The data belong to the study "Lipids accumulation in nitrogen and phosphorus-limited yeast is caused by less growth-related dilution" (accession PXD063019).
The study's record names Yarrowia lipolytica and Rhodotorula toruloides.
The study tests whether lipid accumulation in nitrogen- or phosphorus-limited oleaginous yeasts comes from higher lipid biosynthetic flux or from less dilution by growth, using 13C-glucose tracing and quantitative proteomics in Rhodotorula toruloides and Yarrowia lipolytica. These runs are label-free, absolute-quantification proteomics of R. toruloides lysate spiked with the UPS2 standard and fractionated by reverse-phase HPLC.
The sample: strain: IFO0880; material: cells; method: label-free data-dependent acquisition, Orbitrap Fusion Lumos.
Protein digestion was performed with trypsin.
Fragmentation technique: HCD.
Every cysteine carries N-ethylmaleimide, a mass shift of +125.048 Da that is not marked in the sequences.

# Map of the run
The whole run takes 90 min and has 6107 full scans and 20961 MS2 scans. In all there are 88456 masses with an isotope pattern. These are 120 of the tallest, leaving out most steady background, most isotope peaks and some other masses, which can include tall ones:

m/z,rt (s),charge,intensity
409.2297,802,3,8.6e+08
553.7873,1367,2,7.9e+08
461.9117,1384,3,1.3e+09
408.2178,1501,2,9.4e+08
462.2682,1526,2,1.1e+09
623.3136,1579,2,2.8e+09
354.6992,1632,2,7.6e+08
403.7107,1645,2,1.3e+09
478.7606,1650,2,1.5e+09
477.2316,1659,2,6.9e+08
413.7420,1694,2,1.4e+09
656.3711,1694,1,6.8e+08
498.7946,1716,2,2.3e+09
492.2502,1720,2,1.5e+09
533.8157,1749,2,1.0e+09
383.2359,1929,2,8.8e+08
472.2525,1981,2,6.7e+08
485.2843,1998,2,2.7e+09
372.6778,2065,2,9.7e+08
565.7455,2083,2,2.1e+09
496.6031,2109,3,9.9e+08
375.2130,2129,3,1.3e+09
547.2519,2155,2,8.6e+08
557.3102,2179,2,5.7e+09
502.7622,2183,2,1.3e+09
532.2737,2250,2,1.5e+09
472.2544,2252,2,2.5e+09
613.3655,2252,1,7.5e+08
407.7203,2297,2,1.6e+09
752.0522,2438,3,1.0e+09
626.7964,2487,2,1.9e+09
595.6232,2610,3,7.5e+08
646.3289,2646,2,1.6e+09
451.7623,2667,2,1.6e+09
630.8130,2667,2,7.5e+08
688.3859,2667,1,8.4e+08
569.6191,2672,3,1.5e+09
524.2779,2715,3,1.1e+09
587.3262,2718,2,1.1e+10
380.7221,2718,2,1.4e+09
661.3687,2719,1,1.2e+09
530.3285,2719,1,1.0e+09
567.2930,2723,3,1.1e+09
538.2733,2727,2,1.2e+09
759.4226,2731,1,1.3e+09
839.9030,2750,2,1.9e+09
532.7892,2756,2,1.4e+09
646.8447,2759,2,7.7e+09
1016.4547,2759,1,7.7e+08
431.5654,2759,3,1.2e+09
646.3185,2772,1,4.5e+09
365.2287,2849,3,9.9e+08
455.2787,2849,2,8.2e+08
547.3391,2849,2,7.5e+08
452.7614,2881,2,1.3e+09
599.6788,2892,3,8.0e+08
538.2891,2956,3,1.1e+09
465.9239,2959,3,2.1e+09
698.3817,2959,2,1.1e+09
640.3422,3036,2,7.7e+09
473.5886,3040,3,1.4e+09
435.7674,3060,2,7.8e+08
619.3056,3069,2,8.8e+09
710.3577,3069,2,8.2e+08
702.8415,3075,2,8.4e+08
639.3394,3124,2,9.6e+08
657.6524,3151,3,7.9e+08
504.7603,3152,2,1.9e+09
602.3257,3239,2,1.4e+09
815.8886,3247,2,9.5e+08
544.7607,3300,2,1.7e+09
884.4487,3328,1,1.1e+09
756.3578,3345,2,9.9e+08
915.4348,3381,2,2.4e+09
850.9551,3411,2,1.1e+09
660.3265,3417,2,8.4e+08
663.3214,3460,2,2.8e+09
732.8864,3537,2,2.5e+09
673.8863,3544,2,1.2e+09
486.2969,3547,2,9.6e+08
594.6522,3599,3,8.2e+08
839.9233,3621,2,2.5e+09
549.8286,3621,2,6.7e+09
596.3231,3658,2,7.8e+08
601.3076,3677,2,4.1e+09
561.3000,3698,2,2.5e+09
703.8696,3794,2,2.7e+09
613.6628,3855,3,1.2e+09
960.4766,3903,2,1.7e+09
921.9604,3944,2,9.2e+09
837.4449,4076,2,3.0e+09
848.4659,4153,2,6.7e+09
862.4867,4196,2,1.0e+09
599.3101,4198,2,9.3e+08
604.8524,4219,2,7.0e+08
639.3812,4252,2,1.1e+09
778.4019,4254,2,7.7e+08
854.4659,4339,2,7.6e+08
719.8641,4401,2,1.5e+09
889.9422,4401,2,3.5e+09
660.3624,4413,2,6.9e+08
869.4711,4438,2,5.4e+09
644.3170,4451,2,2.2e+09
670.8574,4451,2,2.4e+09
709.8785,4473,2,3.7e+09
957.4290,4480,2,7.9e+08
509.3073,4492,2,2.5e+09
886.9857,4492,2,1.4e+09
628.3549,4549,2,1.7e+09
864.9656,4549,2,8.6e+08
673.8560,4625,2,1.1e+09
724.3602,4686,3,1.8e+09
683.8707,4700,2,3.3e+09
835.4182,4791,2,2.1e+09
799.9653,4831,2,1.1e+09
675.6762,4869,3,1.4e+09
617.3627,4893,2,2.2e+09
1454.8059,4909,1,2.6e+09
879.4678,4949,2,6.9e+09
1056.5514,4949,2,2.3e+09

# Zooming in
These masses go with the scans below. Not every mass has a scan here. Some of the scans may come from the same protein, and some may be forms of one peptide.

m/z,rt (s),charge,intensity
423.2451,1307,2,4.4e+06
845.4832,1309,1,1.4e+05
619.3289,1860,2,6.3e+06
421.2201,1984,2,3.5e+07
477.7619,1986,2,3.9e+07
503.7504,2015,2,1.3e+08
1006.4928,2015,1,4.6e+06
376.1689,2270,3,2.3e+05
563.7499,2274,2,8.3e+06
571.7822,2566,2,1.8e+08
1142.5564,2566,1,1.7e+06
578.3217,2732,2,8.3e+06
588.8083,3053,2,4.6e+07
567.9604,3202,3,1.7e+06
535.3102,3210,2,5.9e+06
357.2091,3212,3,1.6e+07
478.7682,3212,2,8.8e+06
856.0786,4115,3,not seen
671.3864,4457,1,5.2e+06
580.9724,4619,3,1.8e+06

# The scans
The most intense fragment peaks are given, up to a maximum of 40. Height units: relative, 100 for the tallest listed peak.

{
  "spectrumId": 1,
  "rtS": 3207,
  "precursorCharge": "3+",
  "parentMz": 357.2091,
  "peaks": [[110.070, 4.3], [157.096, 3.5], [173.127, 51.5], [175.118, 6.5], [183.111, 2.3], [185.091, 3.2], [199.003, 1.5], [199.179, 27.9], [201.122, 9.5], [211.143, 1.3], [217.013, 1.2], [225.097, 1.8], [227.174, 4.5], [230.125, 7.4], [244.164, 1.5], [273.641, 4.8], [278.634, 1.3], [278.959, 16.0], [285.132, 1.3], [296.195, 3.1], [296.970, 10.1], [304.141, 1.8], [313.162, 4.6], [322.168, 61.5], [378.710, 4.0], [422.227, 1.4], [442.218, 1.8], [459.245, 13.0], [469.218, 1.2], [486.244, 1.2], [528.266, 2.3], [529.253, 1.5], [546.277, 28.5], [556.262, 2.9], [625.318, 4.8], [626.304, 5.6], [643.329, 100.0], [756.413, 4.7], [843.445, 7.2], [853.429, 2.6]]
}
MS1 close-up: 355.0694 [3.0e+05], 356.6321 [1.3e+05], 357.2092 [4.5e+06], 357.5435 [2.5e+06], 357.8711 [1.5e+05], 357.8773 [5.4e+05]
Top hit: LLSLPSHFR
Estimated probability: 0.99
Other possibilities: -
Protein: Putative Metallo-beta-lactamase domain protein (FGENESH: predicted gene_4.51, A0A0K3C9J1)
Explained peaks:
175.12 y1
459.25 y3
230.13 y3++
546.28 y4
273.64 y4++
643.33 y5
322.17 y5++
756.41 y6
378.71 y6++
843.45 y7
422.23 y7++
227.17 b2
442.22 y3-NH3
528.27 y4-H2O
529.25 y4-NH3
625.32 y5-H2O
626.30 y5-NH3
313.16 y5-H2O++
296.20 b3-H2O
199.18 a2
157.10 internal-PS-CO
173.13 internal-LS-CO
183.11 internal-LS-H2O
185.09 internal-PS
201.12 internal-LS
211.14 internal-LP
225.10 internal-SH
285.13 internal-HF
469.22 internal-PSHF
110.07 H immonium

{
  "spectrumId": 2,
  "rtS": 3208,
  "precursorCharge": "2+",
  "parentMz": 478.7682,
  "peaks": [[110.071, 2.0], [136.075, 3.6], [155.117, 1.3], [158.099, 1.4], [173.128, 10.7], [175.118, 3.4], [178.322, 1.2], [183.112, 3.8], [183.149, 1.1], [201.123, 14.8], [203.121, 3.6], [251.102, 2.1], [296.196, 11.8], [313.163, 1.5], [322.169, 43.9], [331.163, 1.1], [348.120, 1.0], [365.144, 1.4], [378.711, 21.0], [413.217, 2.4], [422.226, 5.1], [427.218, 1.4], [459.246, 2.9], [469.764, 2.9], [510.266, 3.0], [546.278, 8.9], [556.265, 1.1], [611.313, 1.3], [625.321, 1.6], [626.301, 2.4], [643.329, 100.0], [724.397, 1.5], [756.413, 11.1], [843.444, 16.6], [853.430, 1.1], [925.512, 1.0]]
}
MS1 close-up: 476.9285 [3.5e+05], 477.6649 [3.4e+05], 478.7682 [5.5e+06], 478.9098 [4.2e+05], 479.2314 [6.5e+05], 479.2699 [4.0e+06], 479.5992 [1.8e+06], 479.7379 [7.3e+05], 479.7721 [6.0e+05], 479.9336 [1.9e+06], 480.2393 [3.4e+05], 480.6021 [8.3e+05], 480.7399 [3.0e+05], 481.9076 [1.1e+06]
Compared with scan 1, this peptide measures about 113.08 Da lighter. The two peak together, so the shorter may have broken off the longer in the ion source. The peaks in common include that scan's y3, y4, y5, y5++, y6, y6++, y7 and y7++.
Top hit: LSLPSHFR
Estimated probability: 0.99
Other possibilities: -
Protein: Putative Metallo-beta-lactamase domain protein (FGENESH: predicted gene_4.51, A0A0K3C9J1)
Explained peaks:
175.12 y1
459.25 y3
546.28 y4
643.33 y5
322.17 y5++
756.41 y6
378.71 y6++
843.44 y7
422.23 y7++
201.12 b2
625.32 y5-H2O
626.30 y5-NH3
313.16 y5-H2O++
413.22 y7-H2O++
183.11 b2-H2O
296.20 b3-H2O
173.13 a2
469.76 prec-H2O++
110.07 H immonium

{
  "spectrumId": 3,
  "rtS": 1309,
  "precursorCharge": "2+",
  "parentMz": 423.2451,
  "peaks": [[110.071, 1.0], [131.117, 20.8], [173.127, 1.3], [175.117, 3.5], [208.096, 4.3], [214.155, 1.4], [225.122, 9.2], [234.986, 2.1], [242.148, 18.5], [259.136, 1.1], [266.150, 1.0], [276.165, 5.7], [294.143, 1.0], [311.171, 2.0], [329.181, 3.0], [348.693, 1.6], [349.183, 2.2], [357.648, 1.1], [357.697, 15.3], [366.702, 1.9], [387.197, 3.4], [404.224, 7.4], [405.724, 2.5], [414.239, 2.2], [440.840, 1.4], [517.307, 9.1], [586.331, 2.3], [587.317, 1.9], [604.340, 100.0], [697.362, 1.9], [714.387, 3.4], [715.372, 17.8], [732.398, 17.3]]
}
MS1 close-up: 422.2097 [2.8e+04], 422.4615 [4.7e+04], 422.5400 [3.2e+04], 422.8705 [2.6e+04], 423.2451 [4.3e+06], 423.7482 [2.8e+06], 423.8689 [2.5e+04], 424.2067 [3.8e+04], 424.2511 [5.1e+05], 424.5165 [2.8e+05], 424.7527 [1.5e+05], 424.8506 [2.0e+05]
Top hit: LQSLQTR
Estimated probability: 0.99
Other possibilities: -
Protein: Polynucleotide 5'-hydroxyl-kinase GRC3 (CLP1, A0A0K3CKY7)
Explained peaks:
175.12 y1
276.17 y2
404.22 y3
517.31 y4
604.34 y5
732.40 y6
366.70 y6++
242.15 b2
329.18 b3
259.14 y2-NH3
387.20 y3-NH3
586.33 y5-H2O
587.32 y5-NH3
714.39 y6-H2O
715.37 y6-NH3
357.70 y6-H2O++
225.12 b2-NH3
311.17 b3-H2O
214.16 a2
414.24 prec-H2O++

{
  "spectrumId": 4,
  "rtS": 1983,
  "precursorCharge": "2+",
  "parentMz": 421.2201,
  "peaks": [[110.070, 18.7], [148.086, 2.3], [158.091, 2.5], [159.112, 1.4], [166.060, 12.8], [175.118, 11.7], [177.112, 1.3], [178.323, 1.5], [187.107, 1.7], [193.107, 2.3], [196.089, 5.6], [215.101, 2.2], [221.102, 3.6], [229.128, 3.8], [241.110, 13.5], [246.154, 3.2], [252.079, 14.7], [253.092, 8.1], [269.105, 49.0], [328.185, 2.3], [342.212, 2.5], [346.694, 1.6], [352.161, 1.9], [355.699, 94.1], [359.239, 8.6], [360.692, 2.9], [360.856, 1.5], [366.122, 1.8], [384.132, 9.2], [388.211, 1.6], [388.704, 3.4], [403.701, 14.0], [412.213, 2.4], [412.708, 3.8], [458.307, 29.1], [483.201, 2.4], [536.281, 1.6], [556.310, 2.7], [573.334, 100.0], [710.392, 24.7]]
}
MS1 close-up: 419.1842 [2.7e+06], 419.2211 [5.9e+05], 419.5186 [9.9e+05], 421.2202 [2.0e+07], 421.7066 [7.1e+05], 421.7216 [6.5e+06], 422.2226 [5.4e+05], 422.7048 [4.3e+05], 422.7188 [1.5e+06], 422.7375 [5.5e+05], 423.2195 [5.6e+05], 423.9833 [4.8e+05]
Top hit: MHDVLAR
Estimated probability: 0.99
Other possibilities: -
Protein: Xaa-Pro dipeptidase (Rt10032_c05g2527, A0A511KDQ5)
Explained peaks:
175.12 y1
246.15 y2
359.24 y3
458.31 y4
573.33 y5
710.39 y6
355.70 y6++
269.11 b2
384.13 b3
483.20 b4
158.09 y1-NH3
229.13 y2-NH3
342.21 y3-NH3
556.31 y5-NH3
346.69 y6-H2O++
366.12 b3-H2O
241.11 a2
412.21 prec-H2O++
412.71 prec-NH3++
187.11 internal-DV-CO
215.10 internal-DV
253.09 internal-HD
328.19 internal-DVL
352.16 internal-HDV
110.07 H immonium

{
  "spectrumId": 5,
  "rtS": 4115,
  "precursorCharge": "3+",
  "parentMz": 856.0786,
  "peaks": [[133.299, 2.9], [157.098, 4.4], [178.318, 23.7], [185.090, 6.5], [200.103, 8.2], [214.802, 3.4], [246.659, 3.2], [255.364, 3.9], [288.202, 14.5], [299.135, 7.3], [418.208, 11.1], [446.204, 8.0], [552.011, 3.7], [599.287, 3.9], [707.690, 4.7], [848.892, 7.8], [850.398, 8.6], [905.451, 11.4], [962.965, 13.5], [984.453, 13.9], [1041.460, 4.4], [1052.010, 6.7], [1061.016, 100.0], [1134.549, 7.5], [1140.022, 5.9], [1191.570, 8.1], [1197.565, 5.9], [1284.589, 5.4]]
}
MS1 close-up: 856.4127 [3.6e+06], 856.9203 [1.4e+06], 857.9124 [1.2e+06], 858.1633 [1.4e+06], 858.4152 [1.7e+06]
Top hit: SPNFPVDLGGLGQSGGVQGGSDHDLR
Estimated probability: 0.90
Other possibilities: -
Protein: dual-specificity kinase (FGENESH: predicted gene_1.651, A0A0K3C8J3)
Explained peaks:
288.20 y2
984.45 y9
1197.57 y12
599.29 y12++
1284.59 y13
848.89 y18++
905.45 y19++
962.97 y20++
1061.02 y22++
1134.55 y23++
1191.57 y24++
185.09 b2
299.14 b3
446.20 b4
1140.02 b24++
1052.01 y22-H2O++
157.10 a2
418.21 a4
850.40 prec-NH3+++

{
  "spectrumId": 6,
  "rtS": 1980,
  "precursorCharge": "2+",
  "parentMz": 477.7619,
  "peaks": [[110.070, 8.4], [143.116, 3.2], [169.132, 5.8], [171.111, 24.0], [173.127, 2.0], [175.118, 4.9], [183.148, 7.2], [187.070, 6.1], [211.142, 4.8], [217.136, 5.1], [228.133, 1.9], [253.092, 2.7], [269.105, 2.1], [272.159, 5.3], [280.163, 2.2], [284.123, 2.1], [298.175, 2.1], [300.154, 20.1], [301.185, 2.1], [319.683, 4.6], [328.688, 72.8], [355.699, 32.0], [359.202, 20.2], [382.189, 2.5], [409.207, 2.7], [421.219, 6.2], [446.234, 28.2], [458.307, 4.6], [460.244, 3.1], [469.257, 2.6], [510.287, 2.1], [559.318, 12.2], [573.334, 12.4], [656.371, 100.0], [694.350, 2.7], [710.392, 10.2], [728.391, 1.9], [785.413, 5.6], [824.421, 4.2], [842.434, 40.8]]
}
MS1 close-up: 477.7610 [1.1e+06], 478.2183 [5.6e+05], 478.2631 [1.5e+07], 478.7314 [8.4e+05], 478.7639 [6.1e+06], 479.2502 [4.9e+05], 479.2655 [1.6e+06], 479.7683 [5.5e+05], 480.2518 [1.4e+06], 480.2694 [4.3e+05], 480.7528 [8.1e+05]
Compared with scan 4, this peptide measures about 113.08 Da heavier. The two peak together, so the shorter may have broken off the longer in the ion source. Shared peaks include that scan's y1, y4, y5, y6 and y6++. Shifted by that mass: that scan's b2 to 382.19 (b3 here).
Top hit: LMHDVLAR
Estimated probability: 0.99
Other possibilities: -
Protein: Xaa-Pro dipeptidase (Rt10032_c05g2527, A0A511KDQ5)
Explained peaks:
175.12 y1
458.31 y4
573.33 y5
710.39 y6
355.70 y6++
421.22 y7++
382.19 b3
217.14 a2
110.07 H immonium

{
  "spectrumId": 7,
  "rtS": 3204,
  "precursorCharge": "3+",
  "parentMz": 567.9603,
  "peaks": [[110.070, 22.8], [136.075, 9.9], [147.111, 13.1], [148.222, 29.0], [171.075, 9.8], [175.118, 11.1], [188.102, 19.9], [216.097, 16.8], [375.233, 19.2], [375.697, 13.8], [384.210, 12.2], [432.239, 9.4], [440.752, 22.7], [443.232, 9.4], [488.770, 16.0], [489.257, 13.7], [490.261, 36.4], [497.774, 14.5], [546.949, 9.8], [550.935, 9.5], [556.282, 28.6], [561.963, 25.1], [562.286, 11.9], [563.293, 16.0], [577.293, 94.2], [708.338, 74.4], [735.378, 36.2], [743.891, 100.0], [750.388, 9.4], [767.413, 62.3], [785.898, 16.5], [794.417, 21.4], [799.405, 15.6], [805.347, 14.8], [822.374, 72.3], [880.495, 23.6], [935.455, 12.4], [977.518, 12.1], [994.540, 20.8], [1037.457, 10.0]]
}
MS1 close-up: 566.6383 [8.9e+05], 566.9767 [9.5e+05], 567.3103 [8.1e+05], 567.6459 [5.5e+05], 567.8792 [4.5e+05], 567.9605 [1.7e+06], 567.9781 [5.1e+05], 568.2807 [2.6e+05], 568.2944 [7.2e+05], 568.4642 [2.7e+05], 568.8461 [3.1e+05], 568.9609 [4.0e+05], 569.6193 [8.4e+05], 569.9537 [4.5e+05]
Top hit: NTARPLNLNMSDLSR
Estimated probability: 0.99
Other possibilities: -
Protein: BY PROTMAP: gi|472584028|gb|EMS21644.1| Zn(2)-C6 fungal-type transcription factor [Rhodosporidium toruloides NP11] gi|647400331|emb|CDR45718.1| RHTO0S11e03620g1_1 [Rhodosporidium toruloides] (FGENESH: predicted gene_3.137, A0A0K3CBC1)
Explained peaks:
175.12 y1
375.23 y3
490.26 y4
577.29 y5
708.34 y6
822.37 y7
935.46 y8
743.89 y13++
794.42 y14++
216.10 b2
443.23 b4
767.41 b7
384.21 b7++
880.50 b8
440.75 b8++
994.54 b9
497.77 b9++
563.29 b10++
805.35 y7-NH3
735.38 y13-NH3++
785.90 y14-NH3++
750.39 b7-NH3
375.70 b7-NH3++
432.24 b8-NH3++
977.52 b9-NH3
488.77 b9-H2O++
489.26 b9-NH3++
188.10 a2
562.29 prec-NH3+++

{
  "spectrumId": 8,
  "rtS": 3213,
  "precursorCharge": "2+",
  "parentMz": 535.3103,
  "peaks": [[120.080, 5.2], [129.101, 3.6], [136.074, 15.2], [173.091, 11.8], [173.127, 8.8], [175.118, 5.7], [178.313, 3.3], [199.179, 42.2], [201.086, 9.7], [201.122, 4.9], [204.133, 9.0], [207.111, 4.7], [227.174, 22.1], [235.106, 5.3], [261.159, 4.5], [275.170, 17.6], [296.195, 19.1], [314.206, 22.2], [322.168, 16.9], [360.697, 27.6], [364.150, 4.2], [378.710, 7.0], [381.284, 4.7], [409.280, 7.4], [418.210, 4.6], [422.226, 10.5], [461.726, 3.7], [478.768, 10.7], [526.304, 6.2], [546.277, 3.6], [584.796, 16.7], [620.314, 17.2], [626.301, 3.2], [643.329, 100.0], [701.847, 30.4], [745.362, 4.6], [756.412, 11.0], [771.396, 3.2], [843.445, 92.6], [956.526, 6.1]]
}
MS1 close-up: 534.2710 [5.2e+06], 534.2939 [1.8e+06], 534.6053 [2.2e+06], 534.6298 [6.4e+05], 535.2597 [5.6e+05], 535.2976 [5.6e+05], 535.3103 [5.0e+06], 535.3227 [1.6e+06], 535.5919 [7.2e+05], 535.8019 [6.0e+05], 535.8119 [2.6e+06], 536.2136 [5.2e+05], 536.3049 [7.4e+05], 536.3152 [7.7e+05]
Same neutral mass as scan 1, at another charge and at about the same time. The peaks in common include that scan's y1, y4, y5, y5++, y6, y6++, y7 and y7++.
Top hit: LLSLPSHFR
Estimated probability: 0.99
Other possibilities: -
Protein: Putative Metallo-beta-lactamase domain protein (FGENESH: predicted gene_4.51, A0A0K3C9J1)
Explained peaks:
175.12 y1
546.28 y4
643.33 y5
322.17 y5++
756.41 y6
378.71 y6++
843.45 y7
422.23 y7++
956.53 y8
478.77 y8++
227.17 b2
314.21 b3
626.30 y5-NH3
296.20 b3-H2O
409.28 b4-H2O
199.18 a2
526.30 prec-H2O++
173.13 internal-LS-CO
201.12 internal-LS
120.08 F immonium

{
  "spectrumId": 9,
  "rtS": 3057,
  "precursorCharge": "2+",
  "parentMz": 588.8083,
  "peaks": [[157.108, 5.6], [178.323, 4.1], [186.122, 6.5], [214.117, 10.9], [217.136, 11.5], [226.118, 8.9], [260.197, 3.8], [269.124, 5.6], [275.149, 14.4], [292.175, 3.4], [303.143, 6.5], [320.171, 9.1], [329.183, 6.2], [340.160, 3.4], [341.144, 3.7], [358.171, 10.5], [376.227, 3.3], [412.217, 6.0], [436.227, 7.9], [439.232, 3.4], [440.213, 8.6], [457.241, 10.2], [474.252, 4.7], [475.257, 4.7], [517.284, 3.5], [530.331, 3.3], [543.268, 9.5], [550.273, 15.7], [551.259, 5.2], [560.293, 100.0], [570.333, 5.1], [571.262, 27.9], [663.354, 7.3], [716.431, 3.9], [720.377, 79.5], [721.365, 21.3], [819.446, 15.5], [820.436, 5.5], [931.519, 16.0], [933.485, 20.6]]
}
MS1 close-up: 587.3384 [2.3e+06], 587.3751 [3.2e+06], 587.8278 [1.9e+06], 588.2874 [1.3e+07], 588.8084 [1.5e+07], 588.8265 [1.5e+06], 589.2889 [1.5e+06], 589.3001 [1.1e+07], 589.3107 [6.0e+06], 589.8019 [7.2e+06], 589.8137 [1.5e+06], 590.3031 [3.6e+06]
Top hit: GSVNVGINGFGR
Estimated probability: 0.99
Other possibilities: -
Protein: Glyceraldehyde-3-phosphate dehydrogenase (Rt10032_c15g5469, A0A511KM39)
Explained peaks:
436.23 y4
550.27 y5
663.35 y6
720.38 y7
819.45 y8
933.49 y9
560.29 y11++
358.17 b4
457.24 b5
157.11 y1-H2O
226.12 b3-H2O
340.16 b4-H2O
341.14 b4-NH3
439.23 b5-H2O
440.21 b5-NH3
186.12 internal-VN-CO
214.12 internal-VN

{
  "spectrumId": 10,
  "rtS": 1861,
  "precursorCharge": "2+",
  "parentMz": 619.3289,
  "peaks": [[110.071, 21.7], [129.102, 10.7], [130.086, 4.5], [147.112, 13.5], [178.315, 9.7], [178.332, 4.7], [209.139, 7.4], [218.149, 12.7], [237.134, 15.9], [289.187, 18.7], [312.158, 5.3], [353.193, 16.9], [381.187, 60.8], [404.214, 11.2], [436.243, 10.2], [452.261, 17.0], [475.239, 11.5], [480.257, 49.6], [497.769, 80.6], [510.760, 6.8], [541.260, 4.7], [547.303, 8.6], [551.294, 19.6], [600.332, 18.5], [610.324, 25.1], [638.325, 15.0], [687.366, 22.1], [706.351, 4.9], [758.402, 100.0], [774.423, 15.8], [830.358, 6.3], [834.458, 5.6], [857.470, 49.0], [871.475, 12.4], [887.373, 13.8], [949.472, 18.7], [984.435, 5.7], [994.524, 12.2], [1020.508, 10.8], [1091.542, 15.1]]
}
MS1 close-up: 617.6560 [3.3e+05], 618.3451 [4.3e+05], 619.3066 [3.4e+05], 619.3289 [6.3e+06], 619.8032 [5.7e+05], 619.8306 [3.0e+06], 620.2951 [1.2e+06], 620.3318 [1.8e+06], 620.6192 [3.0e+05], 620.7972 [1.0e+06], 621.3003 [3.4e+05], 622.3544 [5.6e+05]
Top hit: SGVHVASPVDAAK
Estimated probability: 0.99
Other possibilities: -
Protein: dual-specificity kinase (FGENESH: predicted gene_1.651, A0A0K3C8J3)
Explained peaks:
147.11 y1
218.15 y2
289.19 y3
404.21 y4
600.33 y6
687.37 y7
758.40 y8
857.47 y9
994.52 y10
497.77 y10++
547.30 y11++
381.19 b4
480.26 b5
551.29 b6
638.33 b7
949.47 b10
475.24 b10++
1020.51 b11
510.76 b11++
1091.54 b12
129.10 y1-H2O
130.09 y1-NH3
353.19 a4
452.26 a5
610.32 prec-H2O++
209.14 internal-VH-CO
237.13 internal-VH
110.07 H immonium

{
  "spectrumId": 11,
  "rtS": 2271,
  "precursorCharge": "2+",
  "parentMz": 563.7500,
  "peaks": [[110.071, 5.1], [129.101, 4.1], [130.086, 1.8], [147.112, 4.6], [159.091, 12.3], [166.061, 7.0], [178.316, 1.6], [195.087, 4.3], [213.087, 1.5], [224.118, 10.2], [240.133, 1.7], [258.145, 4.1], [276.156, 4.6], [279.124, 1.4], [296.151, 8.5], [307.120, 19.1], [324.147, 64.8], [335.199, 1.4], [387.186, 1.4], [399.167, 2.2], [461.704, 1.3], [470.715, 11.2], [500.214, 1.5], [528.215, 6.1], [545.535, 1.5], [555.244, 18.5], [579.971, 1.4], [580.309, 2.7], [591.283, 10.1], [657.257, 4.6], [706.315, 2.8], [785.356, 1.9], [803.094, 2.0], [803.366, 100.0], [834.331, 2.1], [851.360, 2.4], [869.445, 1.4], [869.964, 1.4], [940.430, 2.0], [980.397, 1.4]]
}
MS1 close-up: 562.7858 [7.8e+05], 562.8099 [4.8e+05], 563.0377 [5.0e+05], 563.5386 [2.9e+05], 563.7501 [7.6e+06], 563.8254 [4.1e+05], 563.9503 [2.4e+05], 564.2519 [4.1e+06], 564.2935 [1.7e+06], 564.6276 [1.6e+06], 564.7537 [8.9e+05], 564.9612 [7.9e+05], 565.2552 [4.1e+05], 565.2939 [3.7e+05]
Top hit: WHPDWEEK
Estimated probability: 0.99
Other possibilities: -
Protein: Short-chain dehydrogenase (FGENESH: predicted gene_3.544, A0A0K3CC86)
Explained peaks:
147.11 y1
276.16 y2
591.28 y4
706.32 y5
803.37 y6
940.43 y7
470.72 y7++
324.15 b2
851.36 b6
980.40 b7
130.09 y1-NH3
258.15 y2-H2O
387.19 y3-H2O
785.36 y6-H2O
461.70 y7-H2O++
296.15 a2
555.24 prec-NH3++
213.09 internal-PD
399.17 internal-PDW
528.22 internal-PDWE
657.26 internal-PDWEE
110.07 H immonium
159.09 W immonium

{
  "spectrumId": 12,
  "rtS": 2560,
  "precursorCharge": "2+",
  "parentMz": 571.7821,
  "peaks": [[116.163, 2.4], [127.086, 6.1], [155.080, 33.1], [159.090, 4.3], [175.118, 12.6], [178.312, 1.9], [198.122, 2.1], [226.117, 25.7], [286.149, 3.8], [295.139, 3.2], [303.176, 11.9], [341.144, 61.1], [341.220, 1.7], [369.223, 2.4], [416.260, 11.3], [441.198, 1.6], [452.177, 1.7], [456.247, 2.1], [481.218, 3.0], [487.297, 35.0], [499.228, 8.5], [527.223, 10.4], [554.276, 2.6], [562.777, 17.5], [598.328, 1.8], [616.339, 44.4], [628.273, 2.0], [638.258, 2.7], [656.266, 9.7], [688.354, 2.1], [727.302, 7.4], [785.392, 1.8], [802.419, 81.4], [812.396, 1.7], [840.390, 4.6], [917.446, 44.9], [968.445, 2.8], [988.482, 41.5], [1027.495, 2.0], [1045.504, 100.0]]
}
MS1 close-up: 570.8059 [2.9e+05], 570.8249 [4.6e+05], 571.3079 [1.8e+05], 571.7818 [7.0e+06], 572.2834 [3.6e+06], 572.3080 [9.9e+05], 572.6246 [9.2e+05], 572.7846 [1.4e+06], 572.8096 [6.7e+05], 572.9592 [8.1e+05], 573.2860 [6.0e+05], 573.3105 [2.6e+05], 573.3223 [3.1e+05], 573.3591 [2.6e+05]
Top hit: PGADWEAIQR
Estimated probability: 0.99
Other possibilities: -
Protein: Xaa-Pro dipeptidase (Rt10032_c05g2527, A0A511KDQ5)
Explained peaks:
175.12 y1
303.18 y2
416.26 y3
487.30 y4
616.34 y5
802.42 y6
917.45 y7
988.48 y8
1045.50 y9
155.08 b2
226.12 b3
341.14 b4
527.22 b5
656.27 b6
727.30 b7
840.39 b8
968.45 b9
286.15 y2-NH3
598.33 y5-H2O
785.39 y6-NH3
1027.50 y9-H2O
638.26 b6-H2O
127.09 a2
198.12 a3
499.23 a5
628.27 a6
812.40 a8
562.78 prec-H2O++
159.09 W immonium

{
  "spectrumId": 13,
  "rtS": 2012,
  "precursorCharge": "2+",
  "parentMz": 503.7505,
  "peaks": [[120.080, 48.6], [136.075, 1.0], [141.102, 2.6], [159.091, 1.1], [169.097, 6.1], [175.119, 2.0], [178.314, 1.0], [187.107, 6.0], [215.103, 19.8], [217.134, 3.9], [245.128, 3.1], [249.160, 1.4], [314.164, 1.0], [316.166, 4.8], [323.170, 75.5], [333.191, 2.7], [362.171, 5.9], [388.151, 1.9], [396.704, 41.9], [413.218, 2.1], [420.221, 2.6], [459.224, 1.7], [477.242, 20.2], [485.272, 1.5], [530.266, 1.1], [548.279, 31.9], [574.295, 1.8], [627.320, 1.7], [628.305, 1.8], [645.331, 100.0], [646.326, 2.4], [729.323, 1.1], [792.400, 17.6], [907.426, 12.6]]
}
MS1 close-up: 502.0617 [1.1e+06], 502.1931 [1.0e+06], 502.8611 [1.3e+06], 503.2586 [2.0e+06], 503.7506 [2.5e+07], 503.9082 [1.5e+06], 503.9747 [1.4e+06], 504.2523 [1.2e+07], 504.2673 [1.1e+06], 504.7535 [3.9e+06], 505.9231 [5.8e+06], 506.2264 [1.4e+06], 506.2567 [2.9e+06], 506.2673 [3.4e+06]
Top hit: VDFPAGSASR
Estimated probability: 0.99
Other possibilities: -
Protein: Putative Metallo-beta-lactamase domain protein (FGENESH: predicted gene_4.51, A0A0K3C9J1)
Explained peaks:
175.12 y1
333.19 y3
420.22 y4
477.24 y5
548.28 y6
645.33 y7
323.17 y7++
792.40 y8
396.70 y8++
907.43 y9
215.10 b2
362.17 b3
459.22 b4
530.27 b5
627.32 y7-H2O
628.31 y7-NH3
314.16 y7-H2O++
187.11 a2
141.10 internal-PA-CO
169.10 internal-PA
217.13 internal-FP-CO
245.13 internal-FP
316.17 internal-FPA
120.08 F immonium

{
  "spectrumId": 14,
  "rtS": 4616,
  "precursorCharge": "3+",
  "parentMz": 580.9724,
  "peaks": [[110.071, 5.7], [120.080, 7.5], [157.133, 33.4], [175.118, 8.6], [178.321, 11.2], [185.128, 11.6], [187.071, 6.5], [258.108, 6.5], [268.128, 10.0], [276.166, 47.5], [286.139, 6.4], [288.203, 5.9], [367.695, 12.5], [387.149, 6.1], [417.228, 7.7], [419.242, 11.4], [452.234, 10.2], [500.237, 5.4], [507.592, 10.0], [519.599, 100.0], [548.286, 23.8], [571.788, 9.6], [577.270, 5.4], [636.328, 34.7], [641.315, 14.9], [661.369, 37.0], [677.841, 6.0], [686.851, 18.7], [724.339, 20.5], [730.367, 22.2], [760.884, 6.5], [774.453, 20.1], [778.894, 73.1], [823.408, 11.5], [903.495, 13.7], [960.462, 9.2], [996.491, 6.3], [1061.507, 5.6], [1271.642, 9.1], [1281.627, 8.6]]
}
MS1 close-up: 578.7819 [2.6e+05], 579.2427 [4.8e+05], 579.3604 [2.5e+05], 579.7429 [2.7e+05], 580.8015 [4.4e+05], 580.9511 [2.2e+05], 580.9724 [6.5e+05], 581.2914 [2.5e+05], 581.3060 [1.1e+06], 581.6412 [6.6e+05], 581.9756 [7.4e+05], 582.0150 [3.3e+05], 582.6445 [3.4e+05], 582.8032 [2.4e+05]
Top hit: ALPSTPLTHVFWDTR
Estimated probability: 0.99
Other possibilities: -
Protein: Putative Metallo-beta-lactamase domain protein (FGENESH: predicted gene_4.51, A0A0K3C9J1)
Explained peaks:
175.12 y1
276.17 y2
577.27 y4
724.34 y5
823.41 y6
960.46 y7
1061.51 y8
1271.64 y10
636.33 y10++
686.85 y11++
730.37 y12++
778.89 y13++
519.60 y13+++
185.13 b2
677.84 y11-H2O++
157.13 a2
268.13 internal-PST-H2O
286.14 internal-PST
110.07 H immonium
120.08 F immonium

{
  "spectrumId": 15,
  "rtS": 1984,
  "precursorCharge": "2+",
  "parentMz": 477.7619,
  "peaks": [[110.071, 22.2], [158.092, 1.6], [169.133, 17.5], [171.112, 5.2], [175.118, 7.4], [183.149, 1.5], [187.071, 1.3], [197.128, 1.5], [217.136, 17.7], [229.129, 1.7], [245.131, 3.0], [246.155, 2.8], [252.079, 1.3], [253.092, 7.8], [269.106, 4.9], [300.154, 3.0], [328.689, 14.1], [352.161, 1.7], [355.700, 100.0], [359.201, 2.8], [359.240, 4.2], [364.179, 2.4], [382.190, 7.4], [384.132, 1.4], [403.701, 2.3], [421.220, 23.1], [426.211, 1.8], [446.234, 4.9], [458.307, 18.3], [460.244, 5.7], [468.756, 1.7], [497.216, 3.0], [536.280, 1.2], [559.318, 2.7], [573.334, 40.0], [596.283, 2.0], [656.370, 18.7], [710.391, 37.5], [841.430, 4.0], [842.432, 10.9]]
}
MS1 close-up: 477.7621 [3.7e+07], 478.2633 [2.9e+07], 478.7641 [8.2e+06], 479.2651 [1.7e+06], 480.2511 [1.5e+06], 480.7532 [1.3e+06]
The same precursor as scan 6 and at about the same time. Recurring here: scan 6's b3, y1, y4, y5, y6, y6++ and y7++.
Top hit: LMHDVLAR
Estimated probability: 0.99
Other possibilities: -
Protein: Xaa-Pro dipeptidase (Rt10032_c05g2527, A0A511KDQ5)
Explained peaks:
175.12 y1
246.16 y2
359.24 y3
458.31 y4
573.33 y5
710.39 y6
355.70 y6++
841.43 y7
421.22 y7++
245.13 b2
382.19 b3
497.22 b4
596.28 b5
158.09 y1-NH3
229.13 y2-NH3
364.18 b3-H2O
217.14 a2
468.76 prec-H2O++
253.09 internal-HD
269.11 internal-MH
352.16 internal-HDV
384.13 internal-MHD
110.07 H immonium

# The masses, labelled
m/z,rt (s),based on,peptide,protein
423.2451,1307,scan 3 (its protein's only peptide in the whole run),LQSLQTR,CLP1 (rests on one peptide)
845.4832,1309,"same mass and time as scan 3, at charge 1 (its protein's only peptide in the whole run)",LQSLQTR,CLP1 (rests on one peptide)
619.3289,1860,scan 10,SGVHVASPVDAAK,dual-specificity kinase (A0A0K3C8J3)
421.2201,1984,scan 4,MHDVLAR,Xaa-Pro dipeptidase (A0A511KDQ5)
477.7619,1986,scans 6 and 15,LMHDVLAR,Xaa-Pro dipeptidase (A0A511KDQ5)
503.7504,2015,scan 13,VDFPAGSASR,Putative Metallo-beta-lactamase domain protein (A0A0K3C9J1)
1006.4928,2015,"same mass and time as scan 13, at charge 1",VDFPAGSASR,Putative Metallo-beta-lactamase domain protein (A0A0K3C9J1)
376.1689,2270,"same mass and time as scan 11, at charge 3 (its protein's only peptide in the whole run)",WHPDWEEK,Short-chain dehydrogenase (A0A0K3CC86) (rests on one peptide)
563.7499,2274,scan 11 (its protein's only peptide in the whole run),WHPDWEEK,Short-chain dehydrogenase (A0A0K3CC86) (rests on one peptide)
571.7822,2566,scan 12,PGADWEAIQR,Xaa-Pro dipeptidase (A0A511KDQ5)
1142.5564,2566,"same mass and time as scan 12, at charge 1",PGADWEAIQR,Xaa-Pro dipeptidase (A0A511KDQ5)
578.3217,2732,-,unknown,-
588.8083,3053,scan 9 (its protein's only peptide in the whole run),GSVNVGINGFGR,Glyceraldehyde-3-phosphate dehydrogenase (A0A511KM39) (rests on one peptide)
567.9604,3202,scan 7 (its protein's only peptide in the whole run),NTARPLNLNMSDLSR,BY PROTMAP: gi|472584028|gb|EMS21644.1| Zn(2)-C6 fungal-type transcription factor [Rhodosporidium toruloides NP11] gi|647400331|emb|CDR45718.1| RHTO0S11e03620g1_1 [Rhodosporidium toruloides] (A0A0K3CBC1) (rests on one peptide)
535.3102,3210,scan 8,LLSLPSHFR,Putative Metallo-beta-lactamase domain protein (A0A0K3C9J1)
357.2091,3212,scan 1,LLSLPSHFR,Putative Metallo-beta-lactamase domain protein (A0A0K3C9J1)
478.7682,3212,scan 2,LSLPSHFR,Putative Metallo-beta-lactamase domain protein (A0A0K3C9J1)
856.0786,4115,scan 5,SPNFPVDLGGLGQSGGVQGGSDHDLR,dual-specificity kinase (A0A0K3C8J3)
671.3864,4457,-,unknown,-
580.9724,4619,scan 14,ALPSTPLTHVFWDTR,Putative Metallo-beta-lactamase domain protein (A0A0K3C9J1)

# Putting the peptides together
- Scans 1, 2, 8, 13 and 14: 4 peptides of Putative Metallo-beta-lactamase domain protein (FGENESH: predicted gene_4.51, A0A0K3C9J1). These scans cover residues 32-46, 212-221 and 229-237 of its 329 residues.
- Scans 4, 6, 12 and 15: 3 peptides of Xaa-Pro dipeptidase (Rt10032_c05g2527, A0A511KDQ5). These scans cover residues 317-334 of its 485 residues.
- Scans 5 and 10: 2 peptides of dual-specificity kinase (FGENESH: predicted gene_1.651, A0A0K3C8J3). These scans cover residues 38-63 and 527-539 of its 2189 residues.